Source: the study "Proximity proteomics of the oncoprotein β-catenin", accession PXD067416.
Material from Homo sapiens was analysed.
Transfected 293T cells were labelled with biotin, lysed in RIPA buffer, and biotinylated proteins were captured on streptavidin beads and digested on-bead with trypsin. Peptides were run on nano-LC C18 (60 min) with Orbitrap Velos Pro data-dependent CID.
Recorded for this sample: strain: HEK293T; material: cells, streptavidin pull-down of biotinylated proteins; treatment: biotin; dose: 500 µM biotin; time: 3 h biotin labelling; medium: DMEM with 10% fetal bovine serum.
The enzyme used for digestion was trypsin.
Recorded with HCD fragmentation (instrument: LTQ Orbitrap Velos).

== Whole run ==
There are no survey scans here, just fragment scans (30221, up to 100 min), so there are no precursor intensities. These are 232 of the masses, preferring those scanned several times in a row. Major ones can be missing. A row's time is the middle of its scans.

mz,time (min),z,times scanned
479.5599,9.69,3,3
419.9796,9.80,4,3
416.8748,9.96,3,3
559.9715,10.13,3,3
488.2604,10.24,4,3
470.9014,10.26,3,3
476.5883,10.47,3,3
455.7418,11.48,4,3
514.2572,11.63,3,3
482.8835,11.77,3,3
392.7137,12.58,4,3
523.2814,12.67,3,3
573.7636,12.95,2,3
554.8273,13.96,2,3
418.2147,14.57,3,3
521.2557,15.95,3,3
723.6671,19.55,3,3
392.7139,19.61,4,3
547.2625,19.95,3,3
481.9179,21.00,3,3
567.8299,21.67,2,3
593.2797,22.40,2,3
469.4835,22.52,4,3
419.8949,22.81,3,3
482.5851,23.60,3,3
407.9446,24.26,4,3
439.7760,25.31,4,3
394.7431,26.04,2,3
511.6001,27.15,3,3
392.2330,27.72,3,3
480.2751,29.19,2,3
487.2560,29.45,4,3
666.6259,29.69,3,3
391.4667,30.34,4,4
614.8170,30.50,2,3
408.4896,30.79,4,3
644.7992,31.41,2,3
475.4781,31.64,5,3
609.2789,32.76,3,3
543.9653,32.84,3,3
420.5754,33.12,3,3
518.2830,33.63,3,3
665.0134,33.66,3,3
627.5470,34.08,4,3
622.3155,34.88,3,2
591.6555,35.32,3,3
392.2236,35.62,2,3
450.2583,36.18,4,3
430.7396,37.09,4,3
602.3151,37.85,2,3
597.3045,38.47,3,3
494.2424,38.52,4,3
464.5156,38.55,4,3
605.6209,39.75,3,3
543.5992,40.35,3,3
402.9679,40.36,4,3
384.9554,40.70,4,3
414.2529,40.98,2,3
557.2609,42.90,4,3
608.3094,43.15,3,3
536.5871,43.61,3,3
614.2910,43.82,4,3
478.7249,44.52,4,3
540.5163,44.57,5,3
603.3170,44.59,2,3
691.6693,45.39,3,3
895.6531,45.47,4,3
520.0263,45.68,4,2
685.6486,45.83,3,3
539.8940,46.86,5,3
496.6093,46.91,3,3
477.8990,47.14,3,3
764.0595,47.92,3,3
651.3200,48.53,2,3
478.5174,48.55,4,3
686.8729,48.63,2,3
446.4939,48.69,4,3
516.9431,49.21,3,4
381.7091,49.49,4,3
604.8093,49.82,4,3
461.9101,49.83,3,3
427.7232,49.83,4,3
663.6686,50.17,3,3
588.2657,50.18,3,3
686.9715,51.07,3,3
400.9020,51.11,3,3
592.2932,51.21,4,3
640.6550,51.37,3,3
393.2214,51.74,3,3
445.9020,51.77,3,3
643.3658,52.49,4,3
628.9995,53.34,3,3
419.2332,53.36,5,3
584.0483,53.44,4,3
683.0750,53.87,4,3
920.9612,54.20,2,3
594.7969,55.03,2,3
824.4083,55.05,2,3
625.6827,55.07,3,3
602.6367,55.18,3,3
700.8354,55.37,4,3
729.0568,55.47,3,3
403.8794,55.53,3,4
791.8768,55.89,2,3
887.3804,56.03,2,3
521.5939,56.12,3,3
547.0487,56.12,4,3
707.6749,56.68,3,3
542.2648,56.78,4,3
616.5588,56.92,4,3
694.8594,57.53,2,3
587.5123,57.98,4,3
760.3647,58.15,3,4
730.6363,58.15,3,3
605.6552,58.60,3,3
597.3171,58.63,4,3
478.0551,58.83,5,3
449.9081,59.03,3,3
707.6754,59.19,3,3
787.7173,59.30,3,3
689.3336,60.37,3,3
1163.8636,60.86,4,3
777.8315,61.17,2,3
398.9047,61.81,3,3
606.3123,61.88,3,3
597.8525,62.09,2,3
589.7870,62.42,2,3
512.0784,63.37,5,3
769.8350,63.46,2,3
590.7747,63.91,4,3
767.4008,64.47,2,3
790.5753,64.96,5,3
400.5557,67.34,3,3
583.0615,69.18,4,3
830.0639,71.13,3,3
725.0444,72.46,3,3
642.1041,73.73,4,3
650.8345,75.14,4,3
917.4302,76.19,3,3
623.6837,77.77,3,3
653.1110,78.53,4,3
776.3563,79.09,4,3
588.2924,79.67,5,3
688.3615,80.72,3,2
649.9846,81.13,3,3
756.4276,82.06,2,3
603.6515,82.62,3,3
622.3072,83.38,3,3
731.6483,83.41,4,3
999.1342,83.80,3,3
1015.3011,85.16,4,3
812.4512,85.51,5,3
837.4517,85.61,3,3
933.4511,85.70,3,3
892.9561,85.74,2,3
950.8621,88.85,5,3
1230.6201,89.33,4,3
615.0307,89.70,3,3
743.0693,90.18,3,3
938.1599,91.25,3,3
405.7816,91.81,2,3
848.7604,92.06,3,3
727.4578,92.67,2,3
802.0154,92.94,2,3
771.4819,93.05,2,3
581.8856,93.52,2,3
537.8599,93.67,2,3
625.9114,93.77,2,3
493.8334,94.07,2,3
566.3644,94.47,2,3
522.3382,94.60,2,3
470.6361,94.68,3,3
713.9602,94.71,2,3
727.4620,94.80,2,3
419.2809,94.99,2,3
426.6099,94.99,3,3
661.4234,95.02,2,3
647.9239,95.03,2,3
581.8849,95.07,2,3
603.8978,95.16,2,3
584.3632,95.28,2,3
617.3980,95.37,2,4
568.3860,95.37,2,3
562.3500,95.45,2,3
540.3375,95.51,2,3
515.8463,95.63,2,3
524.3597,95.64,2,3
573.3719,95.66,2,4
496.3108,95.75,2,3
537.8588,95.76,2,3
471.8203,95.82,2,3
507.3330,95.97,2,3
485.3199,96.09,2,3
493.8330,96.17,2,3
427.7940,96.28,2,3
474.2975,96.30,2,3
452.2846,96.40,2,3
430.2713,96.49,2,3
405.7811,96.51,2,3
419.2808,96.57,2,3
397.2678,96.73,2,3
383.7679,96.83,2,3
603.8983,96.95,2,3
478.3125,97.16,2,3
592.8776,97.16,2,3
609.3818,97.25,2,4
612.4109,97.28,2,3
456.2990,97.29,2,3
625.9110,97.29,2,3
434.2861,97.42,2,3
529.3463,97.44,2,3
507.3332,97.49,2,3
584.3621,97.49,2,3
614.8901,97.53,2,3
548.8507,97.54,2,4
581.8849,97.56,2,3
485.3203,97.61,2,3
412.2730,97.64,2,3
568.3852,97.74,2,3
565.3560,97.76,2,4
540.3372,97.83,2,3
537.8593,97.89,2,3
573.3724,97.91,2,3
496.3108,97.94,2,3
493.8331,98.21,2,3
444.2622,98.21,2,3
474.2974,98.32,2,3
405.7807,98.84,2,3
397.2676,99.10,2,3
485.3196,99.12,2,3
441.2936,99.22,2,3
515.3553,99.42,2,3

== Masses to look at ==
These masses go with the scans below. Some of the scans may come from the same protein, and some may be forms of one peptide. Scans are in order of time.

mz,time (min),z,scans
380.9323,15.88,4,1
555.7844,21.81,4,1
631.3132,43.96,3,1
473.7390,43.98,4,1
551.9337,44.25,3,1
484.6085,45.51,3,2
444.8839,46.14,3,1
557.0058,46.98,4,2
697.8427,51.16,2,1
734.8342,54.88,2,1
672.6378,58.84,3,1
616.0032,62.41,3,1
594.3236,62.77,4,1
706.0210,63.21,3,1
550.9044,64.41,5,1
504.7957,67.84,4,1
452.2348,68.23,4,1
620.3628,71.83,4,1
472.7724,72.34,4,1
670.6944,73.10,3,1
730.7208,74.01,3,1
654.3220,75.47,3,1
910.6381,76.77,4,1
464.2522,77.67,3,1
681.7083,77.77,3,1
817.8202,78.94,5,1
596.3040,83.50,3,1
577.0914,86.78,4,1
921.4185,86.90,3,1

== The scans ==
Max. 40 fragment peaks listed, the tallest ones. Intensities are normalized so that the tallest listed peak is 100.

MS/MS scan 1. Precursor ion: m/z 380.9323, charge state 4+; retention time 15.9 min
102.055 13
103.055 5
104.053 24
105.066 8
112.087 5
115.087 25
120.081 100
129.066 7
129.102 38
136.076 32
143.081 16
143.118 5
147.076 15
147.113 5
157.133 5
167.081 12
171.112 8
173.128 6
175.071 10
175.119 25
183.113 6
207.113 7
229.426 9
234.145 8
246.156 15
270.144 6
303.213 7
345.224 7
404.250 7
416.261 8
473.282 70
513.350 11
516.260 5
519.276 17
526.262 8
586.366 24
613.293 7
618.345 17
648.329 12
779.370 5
Matched peaks:
* 175.119 = y1+ +R
* 303.213 = y2+ +K
* 648.329 = y5+ +SEE
* 779.370 = y6+ +M
* 526.262 = b4+
* 613.293 = b5+ +S
* 207.113 = a2+
* 102.055 = immonium E
* 104.053 = immonium M
* 112.087 = immonium R-NH3
* 120.081 = immonium F
* 136.076 = immonium Y
Top candidate: FSKYSEMSEEKR - 0.99
From: U2 snRNP-associated SURP motif-containing protein (U2SURP, O15042)

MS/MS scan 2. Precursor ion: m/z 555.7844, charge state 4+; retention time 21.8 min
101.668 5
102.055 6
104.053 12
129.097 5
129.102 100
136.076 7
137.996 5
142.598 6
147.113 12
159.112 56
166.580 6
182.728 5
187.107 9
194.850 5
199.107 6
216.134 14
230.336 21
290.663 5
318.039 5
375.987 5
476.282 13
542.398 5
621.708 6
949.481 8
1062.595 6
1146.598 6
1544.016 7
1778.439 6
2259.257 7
Matched peaks: nothing assigned
Top candidate: unknown

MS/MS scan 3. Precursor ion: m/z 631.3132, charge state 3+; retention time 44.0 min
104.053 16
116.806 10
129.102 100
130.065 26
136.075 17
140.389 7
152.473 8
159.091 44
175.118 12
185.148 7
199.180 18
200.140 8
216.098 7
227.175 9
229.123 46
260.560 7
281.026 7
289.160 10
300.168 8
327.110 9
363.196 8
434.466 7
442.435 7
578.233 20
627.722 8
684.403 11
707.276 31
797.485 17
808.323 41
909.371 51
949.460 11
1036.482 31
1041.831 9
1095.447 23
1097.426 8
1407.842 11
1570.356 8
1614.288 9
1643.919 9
Matched peaks:
* 175.118 = y1+ +R
* 289.160 = y2+ +N
* 578.233 = y4+ +C[Carbamidomethyl]E
* 707.276 = y5+ +E
* 808.323 = y6+ +T
* 909.371 = y7+ +T
* 1095.447 = y8+ +W
* 200.140 = b2+ +AK
* 684.403 = b7+
* 797.485 = b8+ +I
* 159.091 = immonium W
Top candidate: AKGDKIAIWTTEC[Carbamidomethyl]ENR - 0.98
From: Eukaryotic translation initiation factor 4E (EIF4E, P06730)

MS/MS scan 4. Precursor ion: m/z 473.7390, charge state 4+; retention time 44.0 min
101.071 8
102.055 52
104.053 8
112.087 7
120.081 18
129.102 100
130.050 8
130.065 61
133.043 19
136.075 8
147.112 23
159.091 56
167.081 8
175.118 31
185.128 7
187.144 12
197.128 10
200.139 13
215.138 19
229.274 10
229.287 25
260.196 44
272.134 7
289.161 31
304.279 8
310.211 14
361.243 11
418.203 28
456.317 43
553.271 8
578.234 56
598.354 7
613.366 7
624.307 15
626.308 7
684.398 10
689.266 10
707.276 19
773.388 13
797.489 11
Same neutral mass as scan 3, in a different charge state and at about the same time. The peaks in common include scan 3's b2+, b7+, b8+, y1+, y2+, y4+ and y5+.
Matched peaks:
* 175.118 = y1+ +R
* 289.161 = y2+ +N
* 418.203 = y3+ +E
* 578.234 = y4+ +C[Carbamidomethyl]
* 707.276 = y5+ +E
* 200.139 = b2+ +AK
* 613.366 = b6+
* 684.398 = b7+ +A
* 797.489 = b8+ +I
* 272.134 = y2-NH3+
* 689.266 = y5-H2O+
* 120.081 = b3-H2O++
* 102.055 = immonium E
* 112.087 = immonium R-NH3
* 133.043 = immonium C(cam)
* 159.091 = immonium W
Top candidate: AKGDKIAIWTTEC[Carbamidomethyl]ENR - 0.99
From: Eukaryotic translation initiation factor 4E (EIF4E, P06730)

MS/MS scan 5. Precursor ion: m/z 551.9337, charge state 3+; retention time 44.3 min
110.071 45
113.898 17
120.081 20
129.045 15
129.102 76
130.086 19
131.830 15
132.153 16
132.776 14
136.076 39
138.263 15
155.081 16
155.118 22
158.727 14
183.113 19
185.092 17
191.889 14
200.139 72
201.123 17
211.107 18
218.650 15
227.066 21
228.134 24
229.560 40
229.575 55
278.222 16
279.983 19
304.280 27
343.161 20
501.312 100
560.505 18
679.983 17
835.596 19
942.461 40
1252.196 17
Matched peaks:
* 501.312 = y4+
* 942.461 = y7+ +YYD
* 228.134 = b2+ +NL
* 343.161 = b3+ +D
* 211.107 = b2-NH3+
* 200.139 = a2+
* 136.076 = immonium Y
Top candidate: NLDPNSAYYDPKTR - 0.90
From: Pre-mRNA-splicing factor SLU7 (SLU7, O95391)

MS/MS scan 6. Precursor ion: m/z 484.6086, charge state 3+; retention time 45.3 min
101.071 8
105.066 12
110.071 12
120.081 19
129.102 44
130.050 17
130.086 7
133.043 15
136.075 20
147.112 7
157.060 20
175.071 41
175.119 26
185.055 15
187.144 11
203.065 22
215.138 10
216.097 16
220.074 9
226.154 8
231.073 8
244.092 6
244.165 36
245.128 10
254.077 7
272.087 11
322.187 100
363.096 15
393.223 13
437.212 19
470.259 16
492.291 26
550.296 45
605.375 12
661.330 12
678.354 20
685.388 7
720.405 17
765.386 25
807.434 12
Matched peaks:
* 147.112 = y1+ +K
* 244.165 = y2+ +P
* 470.259 = y4+ +PE
* 215.138 = b2+ +IT
* 685.388 = b6+
* 129.102 = y1-H2O+
* 130.086 = y1-NH3+
* 226.154 = y2-H2O+
* 187.144 = a2+
Top candidate: ITIKNDPSLPEPK - 0.90
From: Asparagine--tRNA ligase, cytoplasmic (NARS1, O43776)

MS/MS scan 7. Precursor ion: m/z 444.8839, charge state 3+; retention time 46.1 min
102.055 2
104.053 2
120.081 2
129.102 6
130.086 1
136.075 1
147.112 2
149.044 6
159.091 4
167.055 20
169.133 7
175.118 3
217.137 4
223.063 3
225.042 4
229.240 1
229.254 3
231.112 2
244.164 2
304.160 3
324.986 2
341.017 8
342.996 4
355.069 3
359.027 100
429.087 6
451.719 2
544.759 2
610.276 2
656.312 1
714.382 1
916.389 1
Matched peaks:
* 175.118 = y1+ +R
* 304.160 = y2+ +E
* 451.719 = y7++
* 544.759 = y8++ +W
* 610.276 = y9++ +M
* 217.137 = a2+
* 102.055 = immonium E
* 104.053 = immonium M
* 159.091 = immonium W
Top candidate: IMWPRTDEER - 0.90
From: U2 snRNP-associated SURP motif-containing protein (U2SURP, O15042)

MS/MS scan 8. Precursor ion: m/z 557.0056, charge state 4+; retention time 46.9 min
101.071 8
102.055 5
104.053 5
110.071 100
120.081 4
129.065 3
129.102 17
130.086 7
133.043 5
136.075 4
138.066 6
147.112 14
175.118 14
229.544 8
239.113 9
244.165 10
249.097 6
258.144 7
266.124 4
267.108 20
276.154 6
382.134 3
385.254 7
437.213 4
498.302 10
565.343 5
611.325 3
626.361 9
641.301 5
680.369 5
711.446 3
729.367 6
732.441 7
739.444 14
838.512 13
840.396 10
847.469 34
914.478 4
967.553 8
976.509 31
Matched peaks:
* 147.112 = y1+ +K
* 244.165 = y2+ +P
* 565.343 = y5+ +ALH
* 680.369 = y6+ +D
* 840.396 = y7+ +C[Carbamidomethyl]
* 266.124 = b2+ +HQ
* 641.301 = b5+ +EFV
* 129.102 = y1-H2O+
* 130.086 = y1-NH3+
* 249.097 = b2-NH3+
* 437.213 = DALH internal
* 101.071 = immonium Q
* 102.055 = immonium E
* 104.053 = immonium M
* 110.071 = immonium H
* 120.081 = immonium F
* 133.043 = immonium C(cam)
* 136.075 = immonium Y
Top candidate: HQEFVHMYNAQC[Carbamidomethyl]DALHPK - 0.90
From: E3 ubiquitin-protein ligase RAD18 (RAD18, Q9NS91)

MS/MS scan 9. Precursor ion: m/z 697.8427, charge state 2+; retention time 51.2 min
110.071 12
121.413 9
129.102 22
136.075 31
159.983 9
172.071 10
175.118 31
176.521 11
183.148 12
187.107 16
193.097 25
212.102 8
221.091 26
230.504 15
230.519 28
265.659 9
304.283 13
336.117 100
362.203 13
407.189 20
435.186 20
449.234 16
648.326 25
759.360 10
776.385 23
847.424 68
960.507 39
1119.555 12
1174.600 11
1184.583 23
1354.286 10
Matched peaks:
* 362.203 = y4+
* 449.234 = y5+ +S
* 648.326 = y7+ +AQ
* 776.385 = y8+ +Q
* 847.424 = y9+ +A
* 960.507 = y10+ +I
* 1174.600 = y12+ +DV
* 221.091 = b2+ +GY
* 336.117 = b3+ +D
* 435.186 = b4+ +V
* 129.102 = y1-H2O+
* 187.107 = y2-NH3+
* 759.360 = y8-NH3+
* 193.097 = a2+
* 407.189 = a4+
* 136.075 = immonium Y
Top candidate: GYDVIAQAQSGTGK - 0.90
From: Eukaryotic initiation factor 4A-I (EIF4A1, P60842) (or a close relative)

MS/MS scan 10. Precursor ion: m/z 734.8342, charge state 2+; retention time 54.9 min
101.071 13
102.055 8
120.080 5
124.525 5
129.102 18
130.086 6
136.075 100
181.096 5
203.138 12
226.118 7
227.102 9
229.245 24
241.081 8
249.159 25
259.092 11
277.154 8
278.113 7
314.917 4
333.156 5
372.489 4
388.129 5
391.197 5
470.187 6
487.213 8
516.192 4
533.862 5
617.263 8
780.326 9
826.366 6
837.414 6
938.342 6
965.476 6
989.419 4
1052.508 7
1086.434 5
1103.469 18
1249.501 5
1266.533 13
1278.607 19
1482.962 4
Matched peaks:
* 203.138 = y2+ +IA
* 487.213 = b4+
* 826.366 = b7+ +PNQ
* 989.419 = b8+ +Y
* 1103.469 = b9+ +N
* 1266.533 = b10+ +Y
* 226.118 = b2-H2O+
* 227.102 = b2-NH3+
* 470.187 = b4-NH3+
* 1249.501 = b10-NH3+
* 249.159 = YI-CO internal
* 277.154 = YI internal
* 278.113 = YN internal
* 391.197 = NYI internal
* 617.263 = PNQYN internal
* 780.326 = PNQYNY internal
* 101.071 = immonium Q
* 102.055 = immonium E
* 136.075 = immonium Y
Top candidate: DKENPNQYNYIA - 0.90
From: Cullin-4B (CUL4B, Q13620)

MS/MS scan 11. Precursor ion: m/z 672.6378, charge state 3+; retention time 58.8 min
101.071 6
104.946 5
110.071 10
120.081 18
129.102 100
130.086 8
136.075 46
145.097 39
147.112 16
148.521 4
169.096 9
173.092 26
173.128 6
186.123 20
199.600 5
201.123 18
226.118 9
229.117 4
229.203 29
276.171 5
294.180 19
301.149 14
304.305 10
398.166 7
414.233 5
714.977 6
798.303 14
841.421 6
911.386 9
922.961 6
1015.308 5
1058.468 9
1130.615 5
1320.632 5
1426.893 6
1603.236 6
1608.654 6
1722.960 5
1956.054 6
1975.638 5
Matched peaks:
* 147.112 = y1+ +K
* 294.180 = y2+ +F
* 798.303 = y6+
* 911.386 = y7+ +I
* 186.123 = b2+ +GK
* 301.149 = b3+ +D
* 414.233 = b4+ +I
* 129.102 = y1-H2O+
* 130.086 = y1-NH3+
* 276.171 = y2-H2O+
* 169.096 = b2-NH3+
* 120.081 = immonium F
Top candidate: GKDIEDGDKFIC[Carbamidomethyl]NDDFK - 0.99
From: Cullin-4B (CUL4B, Q13620)

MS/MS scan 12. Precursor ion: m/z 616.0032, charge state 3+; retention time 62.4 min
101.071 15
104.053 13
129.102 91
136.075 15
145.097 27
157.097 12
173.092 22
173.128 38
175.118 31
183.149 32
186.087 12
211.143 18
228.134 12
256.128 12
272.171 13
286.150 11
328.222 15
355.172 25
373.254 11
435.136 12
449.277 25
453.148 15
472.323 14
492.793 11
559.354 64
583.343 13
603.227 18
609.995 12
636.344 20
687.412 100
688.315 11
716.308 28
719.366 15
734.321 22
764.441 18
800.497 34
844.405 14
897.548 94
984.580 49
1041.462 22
Matched peaks:
* 145.097 = y3++ +AAK
* 897.548 = y9+
* 449.277 = y9++
* 984.580 = y10+ +S
* 492.793 = y10++
* 129.102 = y1-H2O+
* 136.075 = immonium Y
Top candidate: KEGYDLRSDAIPIVAAK - 0.35; ISKFDFLVATSQSKM[Oxidation]K - 0.10
From: Nebulin (NEB, P20929), if the peptide is right

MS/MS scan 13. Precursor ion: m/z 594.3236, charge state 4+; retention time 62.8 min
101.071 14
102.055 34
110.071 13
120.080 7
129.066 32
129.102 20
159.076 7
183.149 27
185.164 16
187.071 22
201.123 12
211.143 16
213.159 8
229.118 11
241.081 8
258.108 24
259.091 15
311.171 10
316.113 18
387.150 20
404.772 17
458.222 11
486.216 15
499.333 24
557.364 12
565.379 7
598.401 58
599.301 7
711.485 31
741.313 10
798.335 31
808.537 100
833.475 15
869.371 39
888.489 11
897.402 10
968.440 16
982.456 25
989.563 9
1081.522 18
Matched peaks:
* 499.333 = y4+
* 598.401 = y5+ +V
* 711.485 = y6+ +L
* 808.537 = y7+ +P
* 404.772 = y7++
* 888.489 = y16++
* 129.066 = b2+ +AG
* 258.108 = b3+ +E
* 387.150 = b4+ +E
* 486.216 = b5+ +V
* 599.301 = b6+ +I
* 129.102 = y1-H2O+
* 101.071 = a2+
* 458.222 = a5+
* 159.076 = GE-CO internal
* 183.149 = PL-CO internal
* 185.164 = VI-CO internal
* 187.071 = GE internal
* 201.123 = EV-CO internal
* 211.143 = PL internal
* 213.159 = VI internal
* 229.118 = EV internal
* 241.081 = EE-H2O internal
* 259.091 = EE internal
* 316.113 = GEE internal
* 565.379 = PLVVR internal
* 741.313 = PEREND internal
* 102.055 = immonium E
Top candidate: AGEEVIAGPERENDVPLVVRPK - 0.90
From: G-protein coupled receptor-associated sorting protein 2 (GPRASP2, Q96D09)

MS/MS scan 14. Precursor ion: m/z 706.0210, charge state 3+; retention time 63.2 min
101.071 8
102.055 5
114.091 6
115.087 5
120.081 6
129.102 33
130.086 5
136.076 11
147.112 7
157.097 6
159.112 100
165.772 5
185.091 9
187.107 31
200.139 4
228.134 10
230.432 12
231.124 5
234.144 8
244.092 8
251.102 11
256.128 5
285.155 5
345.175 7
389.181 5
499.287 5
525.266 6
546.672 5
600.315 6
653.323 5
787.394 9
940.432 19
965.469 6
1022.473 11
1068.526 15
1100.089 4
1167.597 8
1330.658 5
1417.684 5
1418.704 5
Matched peaks:
* 147.112 = y1+ +K
* 234.144 = y2+ +S
* 525.266 = y4+ +YQ
* 653.323 = y5+ +Q
* 940.432 = y8+ +GTE
* 1068.526 = y9+ +K
* 1167.597 = y10+ +V
* 1330.658 = y11+ +Y
* 1417.684 = y12+ +S
* 787.394 = y14++ +GV
* 965.469 = y17++ +ENL
* 187.107 = b2+ +SV
* 129.102 = y1-H2O+
* 130.086 = y1-NH3+
* 345.175 = y3-NH3+
* 159.112 = a2+
* 157.097 = GV internal
* 200.139 = NL-CO internal
* 228.134 = NL internal
* 244.092 = EN internal
* 251.102 = SY internal
* 285.155 = NLG internal
* 101.071 = immonium Q
* 102.055 = immonium E
* 136.076 = immonium Y
Top candidate: SVENLGVSYVKGTEQYQSK - 0.99
From: DNA primase large subunit (PRIM2, P49643)

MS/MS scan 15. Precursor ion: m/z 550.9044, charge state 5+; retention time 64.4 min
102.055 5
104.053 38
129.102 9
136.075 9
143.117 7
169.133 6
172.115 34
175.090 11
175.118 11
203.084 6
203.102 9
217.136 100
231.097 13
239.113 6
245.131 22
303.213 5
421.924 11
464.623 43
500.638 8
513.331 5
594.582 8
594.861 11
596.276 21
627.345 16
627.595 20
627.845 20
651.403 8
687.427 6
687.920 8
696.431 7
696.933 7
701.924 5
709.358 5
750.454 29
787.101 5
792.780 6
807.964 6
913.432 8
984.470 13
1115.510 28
Matched peaks:
* 303.213 = y2+ +RK
* 687.427 = y5+ +RLD
* 696.431 = y12++
* 464.623 = y12+++
* 245.131 = b2+ +MI
* 129.102 = y1-H2O+
* 687.920 = y12-NH3++
* 217.136 = a2+
* 104.053 = immonium M
* 696.933 = y12++ isotope
Top candidate: MIMATNRPDTLDPALLRPGRLDRK - 0.60
From: 26S proteasome regulatory subunit 10B (PSMC6, P62333), if the peptide is right

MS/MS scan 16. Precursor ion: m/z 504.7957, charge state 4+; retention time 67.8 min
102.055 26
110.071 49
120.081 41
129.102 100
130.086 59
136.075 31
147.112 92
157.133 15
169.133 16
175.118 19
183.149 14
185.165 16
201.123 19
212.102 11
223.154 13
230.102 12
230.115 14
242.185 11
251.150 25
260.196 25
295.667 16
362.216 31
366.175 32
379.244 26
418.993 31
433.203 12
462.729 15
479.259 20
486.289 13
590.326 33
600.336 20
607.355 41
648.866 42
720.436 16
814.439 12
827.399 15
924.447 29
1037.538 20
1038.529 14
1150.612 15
Matched peaks:
* 147.112 = y1+ +K
* 260.196 = y2+ +L
* 600.336 = y10++
* 648.866 = y11++ +P
* 242.185 = b2+ +KI
* 379.244 = b3+ +H
* 607.355 = b5+ +ID
* 720.436 = b6+ +L
* 129.102 = y1-H2O+
* 130.086 = y1-NH3+
* 362.216 = b3-NH3+
* 590.326 = b5-NH3+
* 295.667 = b5-NH3++
* 212.102 = PN internal
* 223.154 = IH-CO internal
* 251.150 = IH internal
* 366.175 = HID internal
* 479.259 = IHID internal
* 102.055 = immonium E
* 110.071 = immonium H
Top candidate: KIHIDLPNEQARLDILK - 0.90
From: 26S proteasome regulatory subunit 10B (PSMC6, P62333)

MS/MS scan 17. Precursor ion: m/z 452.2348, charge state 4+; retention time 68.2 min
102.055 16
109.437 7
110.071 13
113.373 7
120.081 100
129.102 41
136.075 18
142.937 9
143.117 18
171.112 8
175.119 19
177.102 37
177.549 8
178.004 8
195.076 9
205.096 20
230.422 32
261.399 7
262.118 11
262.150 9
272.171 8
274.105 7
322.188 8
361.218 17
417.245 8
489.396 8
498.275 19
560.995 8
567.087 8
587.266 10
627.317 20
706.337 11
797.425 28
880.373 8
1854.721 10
Matched peaks:
* 175.119 = y1+ +R
* 262.150 = y2+ +S
* 361.218 = y3+ +V
* 498.275 = y4+ +H
* 627.317 = y5+ +E
* 797.425 = y7+ +GL
* 706.337 = b6+
* 143.117 = GL-CO internal
* 171.112 = GL internal
* 177.102 = GF-CO internal
* 205.096 = GF internal
* 262.118 = GFG internal
* 102.055 = immonium E
* 110.071 = immonium H
* 120.081 = immonium F
Top candidate: FKVSDEVGFGLEHVSR - 0.90
From: Phosphofurin acidic cluster sorting protein 1 (PACS1, Q6VY07)

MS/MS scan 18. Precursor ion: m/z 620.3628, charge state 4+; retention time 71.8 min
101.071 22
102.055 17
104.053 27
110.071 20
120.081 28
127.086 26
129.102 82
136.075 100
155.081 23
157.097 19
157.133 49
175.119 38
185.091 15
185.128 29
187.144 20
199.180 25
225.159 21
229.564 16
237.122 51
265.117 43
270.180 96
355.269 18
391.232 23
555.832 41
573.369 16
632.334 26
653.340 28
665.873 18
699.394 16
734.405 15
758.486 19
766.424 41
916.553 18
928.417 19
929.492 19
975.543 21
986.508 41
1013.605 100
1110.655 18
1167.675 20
Matched peaks:
* 175.119 = y1+ +R
* 573.369 = y5+
* 758.486 = y7+ +GK
* 916.553 = y9+ +GT
* 1013.605 = y10+ +P
* 1110.655 = y11+ +P
* 555.832 = y11++
* 1167.675 = y12+ +G
* 665.873 = y13++ +Y
* 699.394 = y20+++
* 157.097 = b2+ +VG
* 270.180 = b3+ +I
* 129.102 = a2+
* 127.086 = GP-CO internal
* 155.081 = GP internal
* 157.133 = LA-CO internal
* 185.128 = LA internal
* 653.340 = PPKGC[Carbamidomethyl]L internal
* 136.075 = immonium Y
Top candidate: VGIIPPKGC[Carbamidomethyl]LLYGPPGTGKTLLAR - 0.90
From: 26S proteasome regulatory subunit 10B (PSMC6, P62333)

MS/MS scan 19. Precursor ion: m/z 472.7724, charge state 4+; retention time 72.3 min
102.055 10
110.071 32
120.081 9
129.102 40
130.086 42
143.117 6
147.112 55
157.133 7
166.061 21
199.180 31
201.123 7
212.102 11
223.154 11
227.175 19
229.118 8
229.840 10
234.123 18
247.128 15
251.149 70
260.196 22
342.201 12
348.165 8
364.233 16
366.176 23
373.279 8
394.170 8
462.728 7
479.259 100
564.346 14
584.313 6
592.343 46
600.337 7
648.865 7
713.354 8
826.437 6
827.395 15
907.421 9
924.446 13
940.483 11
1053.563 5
Relative to scan 16, this peptide measures about 128.09 Da lighter. Recurring here: that scan's y1+, y2+, y10++ and y11++. Shifted by that mass: scan 16's b3+ to 251.149 (b2+ here), b5+ to 479.259 (b4+ here), b6+ to 592.343 (b5+ here).
Matched peaks:
* 147.112 = y1+ +K
* 260.196 = y2+ +L
* 373.279 = y3+ +I
* 600.337 = y10++
* 648.865 = y11++ +P
* 251.149 = b2+ +IH
* 364.233 = b3+ +I
* 479.259 = b4+ +D
* 592.343 = b5+ +L
* 129.102 = y1-H2O+
* 130.086 = y1-NH3+
* 223.154 = a2+
* 564.346 = a5+
* 199.180 = IL-CO internal
* 201.123 = ID-CO internal
* 212.102 = PN internal
* 227.175 = IL internal
* 229.118 = ID internal
* 342.201 = IDL internal
* 366.176 = HID internal
* 102.055 = immonium E
* 110.071 = immonium H
Top candidate: IHIDLPNEQARLDILK - 0.99
From: 26S proteasome regulatory subunit 10B (PSMC6, P62333)

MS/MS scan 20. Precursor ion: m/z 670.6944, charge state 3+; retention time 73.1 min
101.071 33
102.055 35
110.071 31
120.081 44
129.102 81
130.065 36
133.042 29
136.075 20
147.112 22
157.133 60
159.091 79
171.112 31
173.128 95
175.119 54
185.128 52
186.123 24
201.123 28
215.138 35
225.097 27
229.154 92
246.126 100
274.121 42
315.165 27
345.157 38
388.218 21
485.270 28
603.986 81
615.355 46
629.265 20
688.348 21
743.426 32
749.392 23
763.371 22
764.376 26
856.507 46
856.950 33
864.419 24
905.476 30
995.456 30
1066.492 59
Matched peaks:
* 147.112 = y1+ +K
* 388.218 = y4+ +PSG
* 856.950 = y16++
* 905.476 = y17++ +P
* 603.986 = y17+++
* 201.123 = b2+ +SI
* 129.102 = y1-H2O+
* 186.123 = y2-H2O+
* 173.128 = a2+
* 101.071 = immonium Q
* 102.055 = immonium E
Top candidate: SIPPEGLAQSELMRLPSGK - 0.60
From: Phenylalanine--tRNA ligase alpha subunit (FARSA, Q9Y285), if the peptide is right
Likely interfering peptide: LGGSAVISLEGKPL (2+), giving b2+ 171.112, y2+ 229.154, b4+ 315.165, b6+ 485.270, y7+ 743.426, y8+ 856.507

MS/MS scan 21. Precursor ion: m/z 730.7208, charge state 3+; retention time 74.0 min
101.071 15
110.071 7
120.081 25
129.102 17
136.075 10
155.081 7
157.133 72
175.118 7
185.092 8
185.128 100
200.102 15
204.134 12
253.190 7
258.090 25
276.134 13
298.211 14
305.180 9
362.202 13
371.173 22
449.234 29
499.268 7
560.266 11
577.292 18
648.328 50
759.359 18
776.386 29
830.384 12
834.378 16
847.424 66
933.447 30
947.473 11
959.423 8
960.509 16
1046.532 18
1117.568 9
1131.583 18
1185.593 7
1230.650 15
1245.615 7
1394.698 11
Matched peaks:
* 204.134 = y2+ +GK
* 305.180 = y3+ +T
* 362.202 = y4+ +G
* 449.234 = y5+ +S
* 577.292 = y6+ +Q
* 648.328 = y7+ +A
* 776.386 = y8+ +Q
* 847.424 = y9+ +A
* 960.509 = y10+ +I
* 1394.698 = y14+
* 185.128 = b2+ +AI
* 298.211 = b3+ +L
* 1131.583 = b10+
* 1230.650 = b11+ +V
* 129.102 = y1-H2O+
* 560.266 = y6-NH3+
* 759.359 = y8-NH3+
* 157.133 = a2+
* 200.102 = AQ internal
* 258.090 = PC[Carbamidomethyl] internal
* 371.173 = LPC[Carbamidomethyl] internal
* 499.268 = PC[Carbamidomethyl]IK internal
* 101.071 = immonium Q
* 136.075 = immonium Y
Top candidate: AILPC[Carbamidomethyl]IKGYDVIAQAQSGTGK - 0.50; AIIPC[Carbamidomethyl]IKGYDVIAQAQSGTGK - 0.50
From: Eukaryotic initiation factor 4A-I (EIF4A1, P60842) (or a close relative)

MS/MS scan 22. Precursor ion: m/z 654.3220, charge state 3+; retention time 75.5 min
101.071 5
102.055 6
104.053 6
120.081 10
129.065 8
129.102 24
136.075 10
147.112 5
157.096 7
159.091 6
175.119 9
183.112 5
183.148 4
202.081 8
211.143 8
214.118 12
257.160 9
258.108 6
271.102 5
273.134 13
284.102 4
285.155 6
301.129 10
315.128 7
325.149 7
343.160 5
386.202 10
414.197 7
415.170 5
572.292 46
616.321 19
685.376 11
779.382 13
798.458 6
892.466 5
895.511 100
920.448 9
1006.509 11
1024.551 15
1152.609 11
Matched peaks: nothing assigned
Top candidate: none found

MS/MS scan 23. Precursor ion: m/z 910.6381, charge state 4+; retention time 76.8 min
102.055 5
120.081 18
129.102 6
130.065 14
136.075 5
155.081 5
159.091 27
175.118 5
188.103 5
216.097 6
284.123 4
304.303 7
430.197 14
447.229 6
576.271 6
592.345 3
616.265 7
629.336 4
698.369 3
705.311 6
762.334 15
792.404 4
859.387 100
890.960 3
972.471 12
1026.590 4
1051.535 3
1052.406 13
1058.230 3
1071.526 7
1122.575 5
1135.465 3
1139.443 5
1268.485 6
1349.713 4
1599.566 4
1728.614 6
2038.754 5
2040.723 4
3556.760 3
Matched peaks:
* 175.118 = y1+ +R
* 447.229 = y4+ +ANS
* 576.271 = y5+ +E
* 705.311 = y6+ +E
* 762.334 = y7+ +G
* 859.387 = y8+ +P
* 430.197 = y8++
* 972.471 = y9+ +L
* 216.097 = b2+ +TN
* 616.265 = b5+ +RED
* 1052.406 = b8+ +C[Carbamidomethyl]FE
* 1139.443 = b9+ +S
* 1268.485 = b10+ +E
* 1599.566 = b13+ +SED
* 1728.614 = b14+ +E
* 2038.754 = b16+ +FY
* 188.103 = a2+
* 155.081 = PG internal
* 284.123 = PGE internal
* 102.055 = immonium E
* 120.081 = immonium F
* 136.075 = immonium Y
* 159.091 = immonium W
Top candidate: TNREDC[Carbamidomethyl]FESESEDEFYKQSWVLPGEEANSR via the M+1 peak - 0.85; TNREDC[Carbamidomethyl]FESESEDEFYKQ[Deamidated]SWVLPGEEANSR - 0.10
From: G-protein coupled receptor-associated sorting protein 2 (GPRASP2, Q96D09)

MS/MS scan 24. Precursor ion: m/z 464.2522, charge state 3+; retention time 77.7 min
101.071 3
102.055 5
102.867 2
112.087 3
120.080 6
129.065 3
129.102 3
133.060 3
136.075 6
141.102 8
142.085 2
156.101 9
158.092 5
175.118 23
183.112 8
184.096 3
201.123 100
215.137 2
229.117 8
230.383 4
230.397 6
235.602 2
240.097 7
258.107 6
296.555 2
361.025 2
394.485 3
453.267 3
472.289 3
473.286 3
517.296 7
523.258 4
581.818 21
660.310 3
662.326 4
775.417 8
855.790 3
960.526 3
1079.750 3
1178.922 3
Matched peaks:
* 175.118 = y1+ +R
* 523.258 = y4+ +NYA
* 453.267 = y7++ +IIR
* 517.296 = y8++ +Q
* 581.818 = y9++ +E
* 229.117 = b2+ +DI
* 158.092 = y1-NH3+
* 775.417 = y6-NH3+
* 201.123 = a2+
* 240.097 = EQ-H2O internal
* 258.107 = EQ internal
* 101.071 = immonium Q
* 102.055 = immonium E
* 112.087 = immonium R-NH3
* 136.075 = immonium Y
Top candidate: DIEQIIRNYAR - 0.99
From: NF-kappa-B-repressing factor (NKRF, O15226)

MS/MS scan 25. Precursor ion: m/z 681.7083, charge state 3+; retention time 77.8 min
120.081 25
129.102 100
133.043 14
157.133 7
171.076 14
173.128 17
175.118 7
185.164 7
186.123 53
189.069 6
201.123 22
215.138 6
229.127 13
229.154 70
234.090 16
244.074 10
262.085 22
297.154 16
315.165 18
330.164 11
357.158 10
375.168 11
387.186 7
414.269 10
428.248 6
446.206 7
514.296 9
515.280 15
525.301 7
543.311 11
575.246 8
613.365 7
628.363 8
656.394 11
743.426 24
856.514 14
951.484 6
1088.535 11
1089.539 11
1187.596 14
Matched peaks:
* 229.154 = y2+ +PL
* 414.269 = y4+ +GK
* 543.311 = y5+ +E
* 656.394 = y6+ +L
* 743.426 = y7+ +S
* 856.514 = y8+ +I
* 628.363 = y19+++
* 262.085 = b2+ +C[Carbamidomethyl]T
* 375.168 = b3+ +L
* 446.206 = b4+ +A
* 575.246 = b5+ +E
* 1088.535 = b11+
* 1187.596 = b12+ +V
* 525.301 = y5-H2O+
* 244.074 = b2-H2O+
* 357.158 = b3-H2O+
* 133.043 = a1+
* 234.090 = a2+
* 173.128 = IS-CO internal
* 186.123 = GK internal
* 201.123 = IS internal
* 215.138 = TL internal
* 297.154 = EGK-H2O internal
* 315.165 = EGK internal
* 330.164 = SLE internal
* 387.186 = SLEG internal
* 428.248 = EKLG internal
* 1089.539 = b11+ isotope
Top candidate: C[Carbamidomethyl]TLAEKLGGSAVISLEGKPL - 0.99
From: Cofilin-1 (CFL1, P23528)

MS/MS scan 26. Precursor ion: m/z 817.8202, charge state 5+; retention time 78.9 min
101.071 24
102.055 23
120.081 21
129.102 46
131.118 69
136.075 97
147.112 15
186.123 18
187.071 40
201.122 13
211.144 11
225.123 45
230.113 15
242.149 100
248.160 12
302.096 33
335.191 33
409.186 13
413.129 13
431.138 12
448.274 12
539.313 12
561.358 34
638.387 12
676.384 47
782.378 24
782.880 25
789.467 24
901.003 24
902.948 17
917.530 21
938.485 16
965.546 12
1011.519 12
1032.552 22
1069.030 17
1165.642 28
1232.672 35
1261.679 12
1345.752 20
Matched peaks:
* 147.112 = y1+ +K
* 248.160 = y2+ +T
* 335.191 = y3+ +S
* 448.274 = y4+ +L
* 561.358 = y5+ +L
* 676.384 = y6+ +D
* 789.467 = y7+ +I
* 917.530 = y8+ +Q
* 1032.552 = y9+ +D
* 1232.672 = y11+ +SL
* 1345.752 = y12+ +I
* 901.003 = y17++
* 242.149 = b2+ +LQ
* 902.948 = b16++
* 129.102 = y1-H2O+
* 225.123 = b2-NH3+
* 186.123 = GK internal
* 201.122 = LS internal
* 211.144 = PL internal
* 230.113 = TQ internal
* 101.071 = immonium Q
* 136.075 = immonium Y
Top candidate: LQPLLNHLSHSYTGQDYSTQGNVGKISLDQIDLLSTK via the M+1 peak - 0.75; LQPLLNHLSHSYTGQDYSTQ[Deamidated]GNVGKISLDQIDLLSTK - 0.10
From: DNA primase large subunit (PRIM2, P49643)

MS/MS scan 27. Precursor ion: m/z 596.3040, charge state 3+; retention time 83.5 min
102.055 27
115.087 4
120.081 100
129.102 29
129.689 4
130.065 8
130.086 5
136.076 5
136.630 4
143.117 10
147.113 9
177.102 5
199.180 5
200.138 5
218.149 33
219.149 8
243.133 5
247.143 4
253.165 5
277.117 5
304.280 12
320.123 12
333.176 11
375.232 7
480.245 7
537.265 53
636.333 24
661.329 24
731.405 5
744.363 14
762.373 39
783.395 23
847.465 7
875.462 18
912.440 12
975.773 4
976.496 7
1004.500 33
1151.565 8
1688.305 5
Matched peaks:
* 147.113 = y1+ +K
* 218.149 = y2+ +A
* 333.176 = y3+ +D
* 480.245 = y4+ +F
* 537.265 = y5+ +G
* 636.333 = y6+ +V
* 783.395 = y7+ +F
* 912.440 = y8+ +E
* 661.329 = b5+
* 762.373 = b6+ +T
* 875.462 = b7+ +L
* 1004.500 = b8+ +E
* 1151.565 = b9+ +F
* 129.102 = y1-H2O+
* 130.086 = y1-NH3+
* 200.138 = y2-H2O+
* 253.165 = b2-NH3+
* 744.363 = b6-H2O+
* 847.465 = a7+
* 219.149 = FV-CO internal
* 243.133 = LE internal
* 247.143 = FV internal
* 277.117 = FE internal
* 320.123 = GFD internal
* 102.055 = immonium E
* 120.081 = immonium F
Top candidate: LRFEDTLEFVGFDAK - 0.99
From: Cullin-4B (CUL4B, Q13620)

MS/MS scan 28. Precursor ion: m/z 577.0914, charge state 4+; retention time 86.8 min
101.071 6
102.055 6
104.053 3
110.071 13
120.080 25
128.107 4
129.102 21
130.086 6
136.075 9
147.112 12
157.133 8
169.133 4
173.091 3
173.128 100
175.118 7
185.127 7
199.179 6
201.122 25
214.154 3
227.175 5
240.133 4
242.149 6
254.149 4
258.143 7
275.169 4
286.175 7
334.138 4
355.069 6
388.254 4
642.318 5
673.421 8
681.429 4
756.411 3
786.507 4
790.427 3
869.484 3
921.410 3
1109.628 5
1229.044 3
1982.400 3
Matched peaks:
* 147.112 = y1+ +K
* 275.169 = y2+ +Q
* 388.254 = y3+ +L
* 673.421 = y6+ +TAI
* 786.507 = y7+ +L
* 1109.628 = y10+ +GEH
* 201.122 = b2+ +SL
* 129.102 = y1-H2O+
* 130.086 = y1-NH3+
* 258.143 = y2-NH3+
* 173.128 = a2+
* 157.133 = IA-CO internal
* 173.091 = AT internal
* 185.127 = IA internal
* 199.179 = LI-CO internal
* 214.154 = QL-CO internal
* 227.175 = LI internal
* 242.149 = QL internal
* 286.175 = IAT internal
* 101.071 = immonium Q
* 102.055 = immonium E
* 110.071 = immonium H
Top candidate: SLIATVEKQLLGEHLTAILQK - 0.90
From: Cullin-4B (CUL4B, Q13620)

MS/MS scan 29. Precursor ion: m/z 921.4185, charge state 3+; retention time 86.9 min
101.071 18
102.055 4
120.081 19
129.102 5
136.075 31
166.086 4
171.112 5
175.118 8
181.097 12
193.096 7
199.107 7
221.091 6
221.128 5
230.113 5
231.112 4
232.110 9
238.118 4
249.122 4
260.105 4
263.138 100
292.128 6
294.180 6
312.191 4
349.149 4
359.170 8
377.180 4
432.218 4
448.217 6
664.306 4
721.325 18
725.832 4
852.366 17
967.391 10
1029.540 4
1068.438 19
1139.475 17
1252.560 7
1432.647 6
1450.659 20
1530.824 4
Matched peaks:
* 166.086 = y1+ +F
* 263.138 = y2+ +P
* 260.105 = b2+ +C[Carbamidomethyl]V
* 232.110 = a2+
* 101.071 = immonium Q
* 102.055 = immonium E
* 120.081 = immonium F
* 136.075 = immonium Y
Top candidate: C[Carbamidomethyl]VEELKHFIAEYDTSTQDFGEPF - 0.60
From: Isoform 2 of Periphilin-1 (PPHLN1, Q8NEY8-2), if the peptide is right

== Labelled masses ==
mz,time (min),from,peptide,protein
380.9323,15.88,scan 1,FSKYSEMSEEKR,U2SURP
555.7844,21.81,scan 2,unassigned,-
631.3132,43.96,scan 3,AKGDKIAIWTTEC[Carbamidomethyl]ENR,EIF4E
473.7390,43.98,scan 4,AKGDKIAIWTTEC[Carbamidomethyl]ENR,EIF4E
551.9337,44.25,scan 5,NLDPNSAYYDPKTR,SLU7
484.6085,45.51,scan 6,ITIKNDPSLPEPK,NARS1
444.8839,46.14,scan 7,IMWPRTDEER,U2SURP
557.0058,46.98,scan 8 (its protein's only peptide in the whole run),HQEFVHMYNAQC[Carbamidomethyl]DALHPK,RAD18 (rests on one peptide)
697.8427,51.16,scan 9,GYDVIAQAQSGTGK,EIF4A1 (or a close relative)
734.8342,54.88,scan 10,DKENPNQYNYIA,CUL4B
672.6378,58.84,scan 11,GKDIEDGDKFIC[Carbamidomethyl]NDDFK,CUL4B
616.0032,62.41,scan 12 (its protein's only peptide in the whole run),KEGYDLRSDAIPIVAAK (only a guess),"NEB, if the peptide is right (rests on one peptide)"
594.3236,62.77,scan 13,AGEEVIAGPERENDVPLVVRPK,GPRASP2
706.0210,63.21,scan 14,SVENLGVSYVKGTEQYQSK,PRIM2
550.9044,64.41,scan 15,MIMATNRPDTLDPALLRPGRLDRK (uncertain),"PSMC6, if the peptide is right"
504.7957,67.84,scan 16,KIHIDLPNEQARLDILK,PSMC6
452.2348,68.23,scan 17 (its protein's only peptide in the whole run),FKVSDEVGFGLEHVSR,PACS1 (rests on one peptide)
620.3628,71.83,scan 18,VGIIPPKGC[Carbamidomethyl]LLYGPPGTGKTLLAR,PSMC6
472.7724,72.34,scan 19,IHIDLPNEQARLDILK,PSMC6
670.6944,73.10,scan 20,SIPPEGLAQSELMRLPSGK (uncertain),"FARSA, if the peptide is right"
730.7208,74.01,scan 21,AILPC[Carbamidomethyl]IKGYDVIAQAQSGTGK (I or L uncertain),EIF4A1 (or a close relative)
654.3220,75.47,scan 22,unassigned,-
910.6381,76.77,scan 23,TNREDC[Carbamidomethyl]FESESEDEFYKQSWVLPGEEANSR via the M+1 peak,GPRASP2
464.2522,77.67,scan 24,DIEQIIRNYAR,NKRF
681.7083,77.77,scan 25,C[Carbamidomethyl]TLAEKLGGSAVISLEGKPL,CFL1
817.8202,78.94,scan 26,LQPLLNHLSHSYTGQDYSTQGNVGKISLDQIDLLSTK via the M+1 peak (uncertain),PRIM2
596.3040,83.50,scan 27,LRFEDTLEFVGFDAK,CUL4B
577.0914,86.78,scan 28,SLIATVEKQLLGEHLTAILQK,CUL4B
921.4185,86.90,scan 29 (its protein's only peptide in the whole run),C[Carbamidomethyl]VEELKHFIAEYDTSTQDFGEPF (uncertain),"PPHLN1, if the peptide is right (rests on one peptide)"

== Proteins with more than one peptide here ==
- Scans 1 and 7: 2 peptides of U2 snRNP-associated SURP motif-containing protein (U2SURP, O15042). These scans cover residues 305-314 and 830-841 of its 1029 residues.
- Scans 9 and 21: 2 peptides of Eukaryotic initiation factor 4A-I (EIF4A1, P60842). These scans cover residues 62-82 of its 406 residues. Each could also come from a close relative.
- Scans 10, 11, 27 and 28: 4 peptides of Cullin-4B (CUL4B, Q13620). These scans cover residues 119-133, 439-459, 799-815 and 902-913 of its 913 residues.
- Scans 13 and 23: 2 peptides of G-protein coupled receptor-associated sorting protein 2 (GPRASP2, Q96D09). These scans cover residues 18-39 and 320-349 of its 838 residues.
- Scans 14 and 26: 2 peptides of DNA primase large subunit (PRIM2, P49643). These scans cover residues 55-73 and 246-282 of its 509 residues.
- Scans 16, 18 and 19: 3 peptides of 26S proteasome regulatory subunit 10B (PSMC6, P62333). These scans cover residues 162-185 and 298-314 of its 389 residues. Scan 15 may belong here too.